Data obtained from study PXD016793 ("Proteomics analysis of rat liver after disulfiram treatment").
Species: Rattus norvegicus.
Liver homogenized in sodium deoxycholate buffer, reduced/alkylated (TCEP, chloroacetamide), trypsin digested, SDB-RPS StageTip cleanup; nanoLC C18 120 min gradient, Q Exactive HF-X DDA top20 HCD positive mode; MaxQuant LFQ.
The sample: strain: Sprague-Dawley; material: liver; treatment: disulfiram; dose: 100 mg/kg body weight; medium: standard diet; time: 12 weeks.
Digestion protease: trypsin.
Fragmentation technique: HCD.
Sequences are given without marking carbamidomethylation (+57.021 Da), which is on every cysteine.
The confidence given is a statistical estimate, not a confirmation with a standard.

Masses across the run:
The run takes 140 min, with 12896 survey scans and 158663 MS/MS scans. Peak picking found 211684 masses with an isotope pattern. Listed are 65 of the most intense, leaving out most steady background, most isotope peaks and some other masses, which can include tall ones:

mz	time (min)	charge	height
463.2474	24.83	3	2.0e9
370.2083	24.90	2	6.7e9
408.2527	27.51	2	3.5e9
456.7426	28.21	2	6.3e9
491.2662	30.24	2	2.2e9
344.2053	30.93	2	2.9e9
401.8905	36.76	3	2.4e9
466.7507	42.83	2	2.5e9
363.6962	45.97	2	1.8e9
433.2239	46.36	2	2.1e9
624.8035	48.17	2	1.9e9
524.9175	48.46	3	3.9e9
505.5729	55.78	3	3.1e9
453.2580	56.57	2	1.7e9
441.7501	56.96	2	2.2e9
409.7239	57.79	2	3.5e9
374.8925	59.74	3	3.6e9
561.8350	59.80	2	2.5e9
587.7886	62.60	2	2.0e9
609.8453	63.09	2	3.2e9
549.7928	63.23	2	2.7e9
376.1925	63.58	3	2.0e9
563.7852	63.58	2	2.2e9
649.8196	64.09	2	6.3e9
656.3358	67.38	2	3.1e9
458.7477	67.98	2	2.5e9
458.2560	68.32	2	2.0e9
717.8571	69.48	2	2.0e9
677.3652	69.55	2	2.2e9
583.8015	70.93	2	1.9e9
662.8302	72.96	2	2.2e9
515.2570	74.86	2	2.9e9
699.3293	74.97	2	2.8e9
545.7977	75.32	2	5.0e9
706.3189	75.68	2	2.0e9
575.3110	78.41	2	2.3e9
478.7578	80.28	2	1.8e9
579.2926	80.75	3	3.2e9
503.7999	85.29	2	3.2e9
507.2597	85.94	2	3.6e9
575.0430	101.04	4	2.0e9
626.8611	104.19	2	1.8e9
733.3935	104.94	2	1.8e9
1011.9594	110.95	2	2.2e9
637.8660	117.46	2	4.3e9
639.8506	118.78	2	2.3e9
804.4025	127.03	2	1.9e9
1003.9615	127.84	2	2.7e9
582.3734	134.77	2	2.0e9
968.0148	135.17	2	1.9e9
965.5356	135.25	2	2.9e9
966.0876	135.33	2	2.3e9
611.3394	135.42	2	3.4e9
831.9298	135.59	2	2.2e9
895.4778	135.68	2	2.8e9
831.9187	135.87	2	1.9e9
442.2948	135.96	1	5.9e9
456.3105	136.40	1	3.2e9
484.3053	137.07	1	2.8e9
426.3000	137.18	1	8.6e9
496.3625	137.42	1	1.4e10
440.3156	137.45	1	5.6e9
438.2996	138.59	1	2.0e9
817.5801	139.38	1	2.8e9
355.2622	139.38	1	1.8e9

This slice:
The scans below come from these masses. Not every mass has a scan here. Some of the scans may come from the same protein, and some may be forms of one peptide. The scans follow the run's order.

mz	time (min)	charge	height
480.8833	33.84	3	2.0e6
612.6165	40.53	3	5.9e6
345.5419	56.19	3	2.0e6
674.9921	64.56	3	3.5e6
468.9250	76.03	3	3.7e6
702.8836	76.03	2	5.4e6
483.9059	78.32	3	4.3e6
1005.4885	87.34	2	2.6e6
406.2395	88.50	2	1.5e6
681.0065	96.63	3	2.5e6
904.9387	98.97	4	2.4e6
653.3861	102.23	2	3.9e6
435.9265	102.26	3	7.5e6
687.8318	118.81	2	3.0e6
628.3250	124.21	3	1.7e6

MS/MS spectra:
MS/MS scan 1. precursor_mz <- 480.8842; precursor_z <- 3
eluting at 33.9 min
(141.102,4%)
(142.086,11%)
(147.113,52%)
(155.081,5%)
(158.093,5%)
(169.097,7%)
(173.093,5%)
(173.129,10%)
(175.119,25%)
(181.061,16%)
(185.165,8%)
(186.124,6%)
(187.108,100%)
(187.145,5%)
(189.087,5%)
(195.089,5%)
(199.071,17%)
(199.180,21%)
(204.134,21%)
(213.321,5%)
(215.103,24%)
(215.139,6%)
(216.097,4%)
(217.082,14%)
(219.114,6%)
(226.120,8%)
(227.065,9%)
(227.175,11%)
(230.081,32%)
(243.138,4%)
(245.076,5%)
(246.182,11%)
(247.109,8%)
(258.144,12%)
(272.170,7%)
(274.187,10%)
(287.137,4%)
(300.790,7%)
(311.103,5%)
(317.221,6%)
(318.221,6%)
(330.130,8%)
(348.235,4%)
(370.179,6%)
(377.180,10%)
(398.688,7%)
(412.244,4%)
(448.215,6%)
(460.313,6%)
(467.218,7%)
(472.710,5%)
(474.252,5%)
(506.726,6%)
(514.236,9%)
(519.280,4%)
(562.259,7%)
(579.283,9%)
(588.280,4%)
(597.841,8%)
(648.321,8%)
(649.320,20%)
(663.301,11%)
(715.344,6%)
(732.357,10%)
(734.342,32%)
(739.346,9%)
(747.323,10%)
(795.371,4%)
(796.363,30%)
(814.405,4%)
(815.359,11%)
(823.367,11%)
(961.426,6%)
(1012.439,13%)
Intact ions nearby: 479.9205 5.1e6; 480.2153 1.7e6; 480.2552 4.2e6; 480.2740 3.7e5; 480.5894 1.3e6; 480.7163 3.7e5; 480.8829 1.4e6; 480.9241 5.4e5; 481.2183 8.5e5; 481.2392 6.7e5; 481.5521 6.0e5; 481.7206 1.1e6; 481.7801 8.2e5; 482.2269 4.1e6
Peak identities:
175.119,y1
377.180,y3
514.236,y4
739.346,y6
370.179,y6^2+
796.363,y7
398.688,y7^2+
1012.439,y9
506.726,y9^2+
663.301,y12^2+
215.103,b2
330.130,b3
158.093,y1-NH3
187.108,a2
Leading candidate: DVDVSEGPQHSDR
Confidence: near certain
Protein: Lipopolysaccharide-responsive and beige-like anchor protein (Lrba, A0A0G2JYR4)

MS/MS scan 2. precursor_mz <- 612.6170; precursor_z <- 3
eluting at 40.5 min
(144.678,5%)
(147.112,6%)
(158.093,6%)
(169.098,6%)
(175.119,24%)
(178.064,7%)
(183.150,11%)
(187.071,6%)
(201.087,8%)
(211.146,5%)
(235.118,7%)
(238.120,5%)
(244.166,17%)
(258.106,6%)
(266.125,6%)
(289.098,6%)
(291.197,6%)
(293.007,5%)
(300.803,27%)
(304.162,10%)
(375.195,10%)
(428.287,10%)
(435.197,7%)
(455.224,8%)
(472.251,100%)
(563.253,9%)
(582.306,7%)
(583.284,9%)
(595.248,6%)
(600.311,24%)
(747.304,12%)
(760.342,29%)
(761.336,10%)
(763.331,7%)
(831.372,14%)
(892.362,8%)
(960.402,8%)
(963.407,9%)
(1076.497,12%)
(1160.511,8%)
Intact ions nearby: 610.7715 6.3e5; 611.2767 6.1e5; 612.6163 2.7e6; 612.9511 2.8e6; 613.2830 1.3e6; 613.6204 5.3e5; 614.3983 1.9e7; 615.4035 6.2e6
Peak identities:
175.119,y1
304.162,y2
375.195,y3
472.251,y4
600.311,y5
760.342,y6
831.372,y7
960.402,y8
1160.511,y10
211.146,b2
1076.497,b10
158.093,y1-NH3
455.224,y4-NH3
582.306,y5-H2O
583.284,y5-NH3
183.150,a2
169.098,int(PA)
201.087,int(AE)
266.125,int(HQ)
289.098,int(CQ)
435.197,int(PAEH)
563.253,int(PAEHQ)
Leading candidate: LPAEHQAEEACQPAER
Confidence: near certain
Protein: Lipopolysaccharide-responsive and beige-like anchor protein (Lrba, A0A0G2JYR4)

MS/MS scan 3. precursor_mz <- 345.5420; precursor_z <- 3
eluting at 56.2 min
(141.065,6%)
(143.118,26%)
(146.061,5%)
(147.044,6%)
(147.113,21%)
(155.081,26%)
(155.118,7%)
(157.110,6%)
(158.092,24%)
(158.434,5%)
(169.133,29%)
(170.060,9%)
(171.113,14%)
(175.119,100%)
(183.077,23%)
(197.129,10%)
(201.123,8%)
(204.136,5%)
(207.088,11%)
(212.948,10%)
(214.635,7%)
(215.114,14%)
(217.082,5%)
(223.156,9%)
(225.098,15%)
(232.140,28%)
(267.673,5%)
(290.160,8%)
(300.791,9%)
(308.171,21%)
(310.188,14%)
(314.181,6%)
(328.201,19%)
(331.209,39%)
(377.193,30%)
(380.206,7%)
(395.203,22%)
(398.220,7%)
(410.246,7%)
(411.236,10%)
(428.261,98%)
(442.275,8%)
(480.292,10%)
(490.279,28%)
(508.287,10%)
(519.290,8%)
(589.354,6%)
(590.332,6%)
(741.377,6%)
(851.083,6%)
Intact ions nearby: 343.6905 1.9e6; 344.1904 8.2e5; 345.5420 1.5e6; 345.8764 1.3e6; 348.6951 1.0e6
Peak identities:
175.119,y1
232.140,y2
331.209,y3
428.261,y4
214.635,y4^2+
171.113,b2
308.171,b3
395.203,b4
508.287,b5
157.110,y1-H2O
158.092,y1-NH3
215.114,y2-NH3
314.181,y3-NH3
411.236,y4-NH3
290.160,b3-H2O
377.193,b4-H2O
490.279,b5-H2O
143.118,a2
480.292,a5
169.133,int(VP-CO)
197.129,int(VP)
201.123,int(SL)
207.088,int(HS-H2O)
225.098,int(HS)
Leading candidate: AVHSLVPVGR
Confidence: near certain
Protein: Lipopolysaccharide-responsive and beige-like anchor protein (Lrba, A0A0G2JYR4)

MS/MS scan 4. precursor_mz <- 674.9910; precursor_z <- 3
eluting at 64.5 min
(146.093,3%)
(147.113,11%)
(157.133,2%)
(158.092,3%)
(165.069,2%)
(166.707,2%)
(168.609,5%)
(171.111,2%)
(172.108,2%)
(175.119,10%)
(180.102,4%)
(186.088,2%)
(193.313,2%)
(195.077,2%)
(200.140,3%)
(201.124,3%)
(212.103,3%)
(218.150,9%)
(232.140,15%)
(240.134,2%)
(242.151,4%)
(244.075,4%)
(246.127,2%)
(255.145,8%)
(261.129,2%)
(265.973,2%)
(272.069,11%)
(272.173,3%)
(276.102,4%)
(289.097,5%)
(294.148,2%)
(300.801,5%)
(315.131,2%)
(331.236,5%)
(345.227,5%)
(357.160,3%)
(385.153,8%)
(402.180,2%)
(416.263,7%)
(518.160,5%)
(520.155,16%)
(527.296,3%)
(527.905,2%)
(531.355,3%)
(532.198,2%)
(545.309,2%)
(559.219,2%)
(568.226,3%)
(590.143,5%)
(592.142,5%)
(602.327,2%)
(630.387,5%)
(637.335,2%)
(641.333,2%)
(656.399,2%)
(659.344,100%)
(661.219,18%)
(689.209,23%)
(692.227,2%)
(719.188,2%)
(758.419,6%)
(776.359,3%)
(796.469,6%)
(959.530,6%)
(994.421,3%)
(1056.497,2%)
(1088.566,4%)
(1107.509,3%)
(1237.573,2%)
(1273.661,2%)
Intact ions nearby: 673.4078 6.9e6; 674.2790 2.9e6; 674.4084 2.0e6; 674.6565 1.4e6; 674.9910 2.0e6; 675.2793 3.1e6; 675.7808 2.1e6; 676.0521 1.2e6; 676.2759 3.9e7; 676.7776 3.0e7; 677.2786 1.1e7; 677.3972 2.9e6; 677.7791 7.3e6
Peak identities: nothing assigned
Leading candidate: not identified

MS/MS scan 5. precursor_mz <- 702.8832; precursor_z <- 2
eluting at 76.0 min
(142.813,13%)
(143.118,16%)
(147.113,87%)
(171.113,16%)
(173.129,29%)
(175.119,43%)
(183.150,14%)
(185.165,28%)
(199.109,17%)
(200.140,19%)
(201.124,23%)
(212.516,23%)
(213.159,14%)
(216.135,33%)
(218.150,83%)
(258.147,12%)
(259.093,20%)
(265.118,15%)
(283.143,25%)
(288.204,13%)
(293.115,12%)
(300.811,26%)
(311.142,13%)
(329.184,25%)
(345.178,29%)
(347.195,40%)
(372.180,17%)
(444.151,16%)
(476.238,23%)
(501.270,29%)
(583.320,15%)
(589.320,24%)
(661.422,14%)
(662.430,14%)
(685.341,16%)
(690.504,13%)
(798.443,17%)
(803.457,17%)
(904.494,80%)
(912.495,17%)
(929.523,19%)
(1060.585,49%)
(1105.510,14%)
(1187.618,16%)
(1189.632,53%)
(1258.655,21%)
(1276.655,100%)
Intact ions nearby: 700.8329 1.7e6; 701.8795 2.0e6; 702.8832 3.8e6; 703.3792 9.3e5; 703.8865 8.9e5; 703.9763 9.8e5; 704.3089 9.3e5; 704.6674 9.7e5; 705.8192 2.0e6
Peak identities:
147.113,y1
218.150,y2
347.195,y3
476.238,y4
589.320,y5
803.457,y7
904.494,y8
1060.585,y10
1189.632,y11
1276.655,y12
216.135,b2
345.178,b3
501.270,b5
929.523,b9
1187.618,b11
1258.655,b12
200.140,y2-H2O
201.124,y2-NH3
329.184,y3-H2O
199.109,b2-NH3
798.443,b8-H2O
912.495,b9-NH3
258.147,int(GVT)
259.093,int(EE)
372.180,int(LEE)
Leading candidate: KSEGVTTILEEAK
Confidence: near certain
Protein: Protein diaphanous homolog 1 (Diaph1, F1M775)

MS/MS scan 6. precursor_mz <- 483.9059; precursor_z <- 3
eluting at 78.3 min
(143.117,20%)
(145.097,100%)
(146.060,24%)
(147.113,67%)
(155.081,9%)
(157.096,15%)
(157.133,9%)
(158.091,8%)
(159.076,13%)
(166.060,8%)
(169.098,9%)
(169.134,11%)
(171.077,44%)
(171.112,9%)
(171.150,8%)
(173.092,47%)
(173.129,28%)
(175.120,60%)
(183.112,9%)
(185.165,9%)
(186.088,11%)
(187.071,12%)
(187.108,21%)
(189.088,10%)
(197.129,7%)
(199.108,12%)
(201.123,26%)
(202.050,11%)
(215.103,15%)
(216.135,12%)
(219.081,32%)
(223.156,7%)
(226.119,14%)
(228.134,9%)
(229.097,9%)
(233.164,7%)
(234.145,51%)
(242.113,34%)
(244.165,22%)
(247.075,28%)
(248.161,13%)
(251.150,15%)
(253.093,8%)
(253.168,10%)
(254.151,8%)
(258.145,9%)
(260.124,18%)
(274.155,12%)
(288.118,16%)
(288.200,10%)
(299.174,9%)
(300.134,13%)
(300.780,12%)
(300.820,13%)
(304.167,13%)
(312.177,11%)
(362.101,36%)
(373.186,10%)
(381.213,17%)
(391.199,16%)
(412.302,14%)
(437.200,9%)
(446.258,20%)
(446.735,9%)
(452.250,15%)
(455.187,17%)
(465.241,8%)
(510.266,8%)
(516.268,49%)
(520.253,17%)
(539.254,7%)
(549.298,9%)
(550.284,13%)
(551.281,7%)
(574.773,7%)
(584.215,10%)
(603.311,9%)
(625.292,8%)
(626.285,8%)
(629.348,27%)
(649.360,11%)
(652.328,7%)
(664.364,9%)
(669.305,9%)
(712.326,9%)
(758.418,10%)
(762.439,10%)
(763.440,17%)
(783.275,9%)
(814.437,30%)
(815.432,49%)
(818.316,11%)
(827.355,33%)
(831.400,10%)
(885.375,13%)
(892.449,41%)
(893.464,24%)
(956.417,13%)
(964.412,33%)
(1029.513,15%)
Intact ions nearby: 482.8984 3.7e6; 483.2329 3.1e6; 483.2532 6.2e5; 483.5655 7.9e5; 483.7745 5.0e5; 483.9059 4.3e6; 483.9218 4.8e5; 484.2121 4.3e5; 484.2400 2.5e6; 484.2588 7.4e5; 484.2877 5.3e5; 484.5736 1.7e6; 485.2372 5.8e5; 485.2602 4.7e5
Peak identities:
147.113,y1
234.145,y2
381.213,y3
452.250,y4
712.326,y6
827.355,y7
964.412,y8
539.254,y9^2+
574.773,y10^2+
625.292,y11^2+
201.123,b2
312.177,b6^2+
216.135,y2-H2O
183.112,b2-H2O
173.129,a2
Leading candidate: ISTAIHDMEAFSK
Confidence: near certain
Protein: Deoxynucleoside triphosphate triphosphohydrolase SAMHD1 (Samhd1, D3Z898)

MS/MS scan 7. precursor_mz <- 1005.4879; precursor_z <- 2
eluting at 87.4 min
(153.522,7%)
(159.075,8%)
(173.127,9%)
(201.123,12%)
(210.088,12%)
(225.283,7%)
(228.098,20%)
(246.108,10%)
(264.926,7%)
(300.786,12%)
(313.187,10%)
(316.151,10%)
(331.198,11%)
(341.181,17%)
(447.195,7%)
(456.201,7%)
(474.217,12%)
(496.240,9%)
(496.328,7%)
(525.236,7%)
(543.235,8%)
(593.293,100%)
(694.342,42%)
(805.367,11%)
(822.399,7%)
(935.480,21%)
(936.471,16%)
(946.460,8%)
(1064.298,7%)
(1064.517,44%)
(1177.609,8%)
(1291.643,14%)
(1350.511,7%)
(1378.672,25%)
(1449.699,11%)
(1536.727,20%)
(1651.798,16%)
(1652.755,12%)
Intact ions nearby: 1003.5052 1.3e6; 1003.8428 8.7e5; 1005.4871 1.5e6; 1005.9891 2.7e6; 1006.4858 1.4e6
Peak identities:
496.240,y4
593.293,y5
694.342,y6
822.399,y7
935.480,y8
1064.517,y9
1177.609,y10
1291.643,y11
1378.672,y12
1449.699,y13
1536.727,y14
1651.798,y15
159.075,b2
246.108,b3
474.217,b5
946.460,b10
805.367,y7-NH3
228.098,b3-H2O
341.181,b4-H2O
456.201,b5-H2O
543.235,b6-H2O
173.127,int(SI-CO)
201.123,int(SI)
316.151,int(SID)
Leading candidate: ASSIDSASNIELQTPGYEK
Confidence: near certain
Protein: Lipopolysaccharide-responsive and beige-like anchor protein (Lrba, A0A0G2JYR4)

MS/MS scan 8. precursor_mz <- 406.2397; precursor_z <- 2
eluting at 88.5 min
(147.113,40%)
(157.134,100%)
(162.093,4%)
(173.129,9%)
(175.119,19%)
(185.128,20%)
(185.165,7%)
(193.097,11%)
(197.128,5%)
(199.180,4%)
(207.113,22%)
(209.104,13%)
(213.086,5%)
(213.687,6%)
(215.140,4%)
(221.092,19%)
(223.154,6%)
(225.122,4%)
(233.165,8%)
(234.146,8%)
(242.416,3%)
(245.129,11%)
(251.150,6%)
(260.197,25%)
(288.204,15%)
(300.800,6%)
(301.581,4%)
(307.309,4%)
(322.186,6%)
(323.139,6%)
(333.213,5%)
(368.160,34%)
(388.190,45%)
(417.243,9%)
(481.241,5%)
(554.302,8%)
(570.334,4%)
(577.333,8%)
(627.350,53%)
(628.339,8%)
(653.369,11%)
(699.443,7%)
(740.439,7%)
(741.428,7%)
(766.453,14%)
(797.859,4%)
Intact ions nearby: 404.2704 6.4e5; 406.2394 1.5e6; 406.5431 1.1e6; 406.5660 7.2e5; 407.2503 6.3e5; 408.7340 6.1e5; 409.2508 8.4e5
Peak identities:
147.113,y1
260.197,y2
570.334,y4
627.350,y5
740.439,y6
185.128,b2
157.134,a2
368.160,int(GYF)
481.241,int(LGYF)
Leading candidate: ALGYFLK
Confidence: likely
Protein: Lipopolysaccharide-responsive and beige-like anchor protein (Lrba, A0A0G2JYR4), if the peptide is right

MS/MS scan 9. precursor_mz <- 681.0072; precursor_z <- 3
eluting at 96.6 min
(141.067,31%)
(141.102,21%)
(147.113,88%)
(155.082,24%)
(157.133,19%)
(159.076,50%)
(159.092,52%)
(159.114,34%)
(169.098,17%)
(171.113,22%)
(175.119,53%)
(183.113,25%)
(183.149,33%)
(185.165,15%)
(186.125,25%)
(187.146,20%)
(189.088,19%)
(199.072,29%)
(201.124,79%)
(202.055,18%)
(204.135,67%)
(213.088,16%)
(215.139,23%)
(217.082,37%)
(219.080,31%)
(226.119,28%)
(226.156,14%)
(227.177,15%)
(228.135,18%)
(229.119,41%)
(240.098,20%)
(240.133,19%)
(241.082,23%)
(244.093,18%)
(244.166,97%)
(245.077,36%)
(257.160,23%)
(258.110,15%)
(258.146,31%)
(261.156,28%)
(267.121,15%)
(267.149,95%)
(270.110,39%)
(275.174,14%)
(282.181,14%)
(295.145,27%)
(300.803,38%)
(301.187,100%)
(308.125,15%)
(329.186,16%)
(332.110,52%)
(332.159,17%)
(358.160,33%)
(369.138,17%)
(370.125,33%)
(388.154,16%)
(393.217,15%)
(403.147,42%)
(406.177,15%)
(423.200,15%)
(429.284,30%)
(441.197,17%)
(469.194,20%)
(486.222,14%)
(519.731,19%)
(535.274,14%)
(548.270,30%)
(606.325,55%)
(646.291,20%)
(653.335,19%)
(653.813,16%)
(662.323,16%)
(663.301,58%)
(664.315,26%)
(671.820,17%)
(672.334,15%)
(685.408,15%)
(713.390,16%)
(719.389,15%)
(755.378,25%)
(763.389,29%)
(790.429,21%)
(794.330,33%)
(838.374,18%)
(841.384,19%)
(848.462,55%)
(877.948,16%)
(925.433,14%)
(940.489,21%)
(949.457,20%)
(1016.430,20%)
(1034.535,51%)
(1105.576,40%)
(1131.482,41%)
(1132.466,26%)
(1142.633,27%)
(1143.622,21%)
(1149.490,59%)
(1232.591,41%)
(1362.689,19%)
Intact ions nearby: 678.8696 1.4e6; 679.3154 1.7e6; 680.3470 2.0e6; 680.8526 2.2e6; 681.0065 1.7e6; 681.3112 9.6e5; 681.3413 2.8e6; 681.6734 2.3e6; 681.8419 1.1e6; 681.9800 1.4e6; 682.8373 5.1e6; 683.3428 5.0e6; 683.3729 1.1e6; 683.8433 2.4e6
Peak identities:
147.113,y1
204.135,y2
301.187,y3
429.284,y4
685.408,y6
848.462,y7
1034.535,y8
1105.576,y9
763.389,y13^2+
159.076,b2
403.147,b4
186.125,y2-H2O
141.067,b2-H2O
270.110,b3-H2O
240.133,int(SGL-H2O)
258.146,int(SGL)
308.125,int(YSG)
332.110,int(SED)
358.160,int(EDI)
159.092,imm(W)
Leading candidate: ASEDIYSGLAWYQQKPGK
Confidence: near certain
Protein: Ig-like domain-containing protein (A0ABK0LQN3)

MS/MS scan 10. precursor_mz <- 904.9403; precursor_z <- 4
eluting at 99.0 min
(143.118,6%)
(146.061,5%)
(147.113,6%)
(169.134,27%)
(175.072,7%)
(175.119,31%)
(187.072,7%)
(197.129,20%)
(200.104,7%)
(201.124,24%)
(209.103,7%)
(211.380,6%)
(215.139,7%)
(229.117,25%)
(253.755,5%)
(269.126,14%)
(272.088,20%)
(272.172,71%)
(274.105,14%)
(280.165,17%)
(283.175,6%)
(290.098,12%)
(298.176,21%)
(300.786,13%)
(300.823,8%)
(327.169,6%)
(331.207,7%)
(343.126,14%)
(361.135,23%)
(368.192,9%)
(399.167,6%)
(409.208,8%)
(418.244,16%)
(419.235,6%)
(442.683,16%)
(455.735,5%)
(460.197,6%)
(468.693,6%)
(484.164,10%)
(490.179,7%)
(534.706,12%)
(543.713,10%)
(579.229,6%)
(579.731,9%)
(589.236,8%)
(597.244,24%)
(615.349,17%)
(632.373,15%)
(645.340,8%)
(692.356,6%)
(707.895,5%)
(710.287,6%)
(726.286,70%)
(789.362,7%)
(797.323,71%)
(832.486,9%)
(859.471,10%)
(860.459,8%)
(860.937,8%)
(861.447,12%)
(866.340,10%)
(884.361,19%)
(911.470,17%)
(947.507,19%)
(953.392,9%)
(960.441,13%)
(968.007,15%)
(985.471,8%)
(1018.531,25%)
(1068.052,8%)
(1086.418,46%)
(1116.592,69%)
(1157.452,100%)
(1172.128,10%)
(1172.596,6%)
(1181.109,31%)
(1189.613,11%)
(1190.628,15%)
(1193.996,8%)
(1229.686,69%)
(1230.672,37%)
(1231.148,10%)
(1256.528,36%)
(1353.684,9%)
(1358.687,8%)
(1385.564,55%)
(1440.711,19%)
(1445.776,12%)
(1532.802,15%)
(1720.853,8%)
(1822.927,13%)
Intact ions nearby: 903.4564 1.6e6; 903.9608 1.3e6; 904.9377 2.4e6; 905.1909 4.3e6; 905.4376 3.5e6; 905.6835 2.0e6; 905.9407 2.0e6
Peak identities:
175.119,y1
331.207,y3
418.244,y4
632.373,y6
832.486,y8
947.507,y9
1229.686,y12
615.349,y12^2+
1445.776,y14
1532.802,y15
1720.853,y17
860.937,y17^2+
911.470,y18^2+
968.007,y19^2+
1018.531,y20^2+
1068.052,y21^2+
1116.592,y22^2+
1181.109,y23^2+
209.103,b2
484.164,b4
597.244,b5
726.286,b6
797.323,b7
399.167,b7^2+
884.361,b8
442.683,b8^2+
1086.418,b10
543.713,b10^2+
1157.452,b11
579.229,b11^2+
1256.528,b12
1385.564,b13
1172.128,y23-H2O^2+
1172.596,y23-NH3^2+
1358.687,y27-NH3^2+
866.340,b8-H2O
953.392,b9-H2O
534.706,b10-H2O^2+
169.134,int(PV-CO)
175.072,int(SS)
187.072,int(DA)
197.129,int(PV)
201.124,int(VT)
215.139,int(TL)
229.117,int(DL)
272.088,int(SSD-H2O)
274.105,int(SDA)
280.165,int(PVT-H2O)
283.175,int(PGK)
290.098,int(SSD)
298.176,int(PVT)
361.135,int(ASSD)
579.731,b11^2+ 13C
Leading candidate: HACDLEASSDAVEPVTLTSTSSEPGKDTVTISGVR
Confidence: near certain
Protein: Lipopolysaccharide-responsive and beige-like anchor protein (Lrba, A0A0G2JYR4)

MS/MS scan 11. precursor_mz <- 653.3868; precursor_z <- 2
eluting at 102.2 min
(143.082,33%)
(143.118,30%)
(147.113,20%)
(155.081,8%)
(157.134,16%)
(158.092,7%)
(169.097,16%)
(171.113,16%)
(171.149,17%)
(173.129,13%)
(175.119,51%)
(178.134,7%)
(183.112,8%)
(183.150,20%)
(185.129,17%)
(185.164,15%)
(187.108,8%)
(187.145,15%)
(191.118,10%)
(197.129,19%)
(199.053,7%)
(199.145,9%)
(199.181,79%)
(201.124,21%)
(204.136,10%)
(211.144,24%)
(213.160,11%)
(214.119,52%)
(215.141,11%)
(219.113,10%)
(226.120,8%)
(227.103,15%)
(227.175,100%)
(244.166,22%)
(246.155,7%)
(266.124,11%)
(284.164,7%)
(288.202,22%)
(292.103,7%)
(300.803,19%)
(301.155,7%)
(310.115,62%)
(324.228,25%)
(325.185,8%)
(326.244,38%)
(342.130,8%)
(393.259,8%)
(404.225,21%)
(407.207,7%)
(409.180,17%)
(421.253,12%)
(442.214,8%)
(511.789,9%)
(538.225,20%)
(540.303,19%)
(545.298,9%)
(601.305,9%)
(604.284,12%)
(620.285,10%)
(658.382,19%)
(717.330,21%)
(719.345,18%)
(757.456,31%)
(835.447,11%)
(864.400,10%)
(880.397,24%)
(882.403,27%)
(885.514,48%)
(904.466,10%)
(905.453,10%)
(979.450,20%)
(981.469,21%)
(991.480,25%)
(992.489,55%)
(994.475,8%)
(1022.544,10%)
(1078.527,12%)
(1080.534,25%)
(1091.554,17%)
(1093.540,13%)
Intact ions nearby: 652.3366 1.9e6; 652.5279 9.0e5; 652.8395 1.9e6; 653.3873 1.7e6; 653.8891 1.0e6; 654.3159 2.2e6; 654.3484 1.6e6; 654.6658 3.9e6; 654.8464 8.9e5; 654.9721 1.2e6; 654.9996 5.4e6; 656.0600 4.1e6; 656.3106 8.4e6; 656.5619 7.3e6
Peak identities:
175.119,y1
288.202,y2
545.298,y4
658.382,y5
757.456,y6
885.514,y7
511.789,y8^2+
171.113,b2
421.253,b4
158.092,y1-NH3
143.118,a2
393.259,a4
Leading candidate: LGLHQVLQELR
Confidence: near certain
Protein: Protein diaphanous homolog 1 (Diaph1, F1M775)

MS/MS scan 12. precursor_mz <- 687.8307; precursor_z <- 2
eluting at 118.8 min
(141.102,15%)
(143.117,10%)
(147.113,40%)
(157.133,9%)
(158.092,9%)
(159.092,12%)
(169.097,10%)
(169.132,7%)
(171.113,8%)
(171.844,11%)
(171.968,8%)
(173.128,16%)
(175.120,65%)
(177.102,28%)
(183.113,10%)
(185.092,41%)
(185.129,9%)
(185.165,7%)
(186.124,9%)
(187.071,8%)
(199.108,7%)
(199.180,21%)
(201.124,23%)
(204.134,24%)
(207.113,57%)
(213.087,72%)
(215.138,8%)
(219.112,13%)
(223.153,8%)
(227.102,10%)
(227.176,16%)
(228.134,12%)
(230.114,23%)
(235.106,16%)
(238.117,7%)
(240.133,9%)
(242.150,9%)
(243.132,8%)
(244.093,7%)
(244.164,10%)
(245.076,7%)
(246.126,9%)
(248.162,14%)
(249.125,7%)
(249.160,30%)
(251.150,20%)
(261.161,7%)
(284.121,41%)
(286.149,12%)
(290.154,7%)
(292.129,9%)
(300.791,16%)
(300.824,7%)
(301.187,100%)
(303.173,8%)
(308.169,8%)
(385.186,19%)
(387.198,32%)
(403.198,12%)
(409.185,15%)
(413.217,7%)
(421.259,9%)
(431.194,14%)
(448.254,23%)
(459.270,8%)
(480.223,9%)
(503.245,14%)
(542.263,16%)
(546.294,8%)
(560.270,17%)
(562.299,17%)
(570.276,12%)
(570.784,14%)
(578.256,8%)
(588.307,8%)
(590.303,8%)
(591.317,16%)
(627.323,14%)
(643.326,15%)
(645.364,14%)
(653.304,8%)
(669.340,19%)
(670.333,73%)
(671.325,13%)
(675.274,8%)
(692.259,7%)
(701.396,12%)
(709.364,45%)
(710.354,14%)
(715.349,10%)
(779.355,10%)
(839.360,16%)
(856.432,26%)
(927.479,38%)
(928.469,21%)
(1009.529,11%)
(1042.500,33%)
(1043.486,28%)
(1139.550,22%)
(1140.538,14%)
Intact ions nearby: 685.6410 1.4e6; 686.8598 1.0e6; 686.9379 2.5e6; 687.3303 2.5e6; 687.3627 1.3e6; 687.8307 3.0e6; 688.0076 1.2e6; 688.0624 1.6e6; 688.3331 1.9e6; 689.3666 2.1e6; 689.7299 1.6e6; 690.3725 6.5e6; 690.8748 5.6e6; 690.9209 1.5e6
Peak identities:
147.113,y1
204.134,y2
301.187,y3
448.254,y4
562.299,y5
709.364,y6
856.432,y7
927.479,y8
1042.500,y9
1139.550,y10
570.276,y10^2+
235.106,b2
186.124,y2-H2O
207.113,a2
409.185,int(FFN)
431.194,int(PDAF)
480.223,int(AFFN)
578.256,int(PDAFF)
Leading candidate: YAPDAFFNFPGK as its M+1 isotope
Confidence: near certain
Protein: Lipopolysaccharide-responsive and beige-like anchor protein (Lrba, A0A0G2JYR4)

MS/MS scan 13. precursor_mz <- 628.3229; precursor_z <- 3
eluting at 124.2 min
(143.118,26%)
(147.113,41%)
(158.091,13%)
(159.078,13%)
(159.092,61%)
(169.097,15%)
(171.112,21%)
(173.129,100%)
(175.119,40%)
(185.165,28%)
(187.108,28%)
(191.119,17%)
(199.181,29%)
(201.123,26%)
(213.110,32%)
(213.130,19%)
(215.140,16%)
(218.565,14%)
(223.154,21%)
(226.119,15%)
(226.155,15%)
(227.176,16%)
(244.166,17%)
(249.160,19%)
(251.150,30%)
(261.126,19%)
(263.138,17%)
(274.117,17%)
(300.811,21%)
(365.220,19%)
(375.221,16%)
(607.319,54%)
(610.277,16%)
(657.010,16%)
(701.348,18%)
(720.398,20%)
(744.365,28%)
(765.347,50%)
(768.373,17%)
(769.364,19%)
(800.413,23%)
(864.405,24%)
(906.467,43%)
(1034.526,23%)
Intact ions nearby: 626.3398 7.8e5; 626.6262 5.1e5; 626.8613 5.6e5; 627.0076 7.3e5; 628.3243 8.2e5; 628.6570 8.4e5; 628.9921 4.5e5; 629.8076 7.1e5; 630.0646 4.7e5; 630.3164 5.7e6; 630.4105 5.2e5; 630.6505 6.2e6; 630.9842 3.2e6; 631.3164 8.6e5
Peak identities:
147.113,y1
375.221,y3
765.347,y6
864.405,y7
1034.526,y9
251.150,b2
607.319,b5
720.398,b6
906.467,b8
701.348,y6-CH4SO
800.413,y7-CH4SO
744.365,y13-NH3^2+
223.154,a2
Leading candidate: HLQIDIEGLVDQM(ox)IDK
Confidence: near certain
Protein: Protein diaphanous homolog 1 (Diaph1, F1M775)

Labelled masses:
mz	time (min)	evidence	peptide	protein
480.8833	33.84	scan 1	DVDVSEGPQHSDR	Lrba
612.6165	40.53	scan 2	LPAEHQAEEACQPAER	Lrba
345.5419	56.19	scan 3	AVHSLVPVGR	Lrba
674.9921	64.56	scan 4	unknown	-
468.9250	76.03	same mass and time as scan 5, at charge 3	KSEGVTTILEEAK	Diaph1
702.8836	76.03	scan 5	KSEGVTTILEEAK	Diaph1
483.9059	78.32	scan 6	ISTAIHDMEAFSK	Samhd1
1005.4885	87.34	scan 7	ASSIDSASNIELQTPGYEK	Lrba
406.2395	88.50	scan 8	ALGYFLK (uncertain)	Lrba, if the peptide is right
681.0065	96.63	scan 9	ASEDIYSGLAWYQQKPGK	Ig-like domain-containing protein (A0ABK0LQN3)
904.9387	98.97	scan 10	HACDLEASSDAVEPVTLTSTSSEPGKDTVTISGVR	Lrba
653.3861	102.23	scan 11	LGLHQVLQELR	Diaph1
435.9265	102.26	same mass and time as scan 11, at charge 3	LGLHQVLQELR	Diaph1
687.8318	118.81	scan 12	YAPDAFFNFPGK as its M+1 isotope	Lrba
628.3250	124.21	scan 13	HLQIDIEGLVDQM(ox)IDK	Diaph1

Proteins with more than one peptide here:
- Scans 1, 2, 3, 7, 10 and 12: 6 peptides of Lipopolysaccharide-responsive and beige-like anchor protein (Lrba, A0A0G2JYR4). These scans cover residues 201-212, 964-976, 998-1016, 1041-1075, 1136-1151 and 1497-1506 of its 2883 residues. Scan 8 may belong here too.
- Scans 5, 11 and 13: 3 peptides of Protein diaphanous homolog 1 (Diaph1, F1M775). These scans cover residues 341-351, 456-471 and 1246-1258 of its 1265 residues.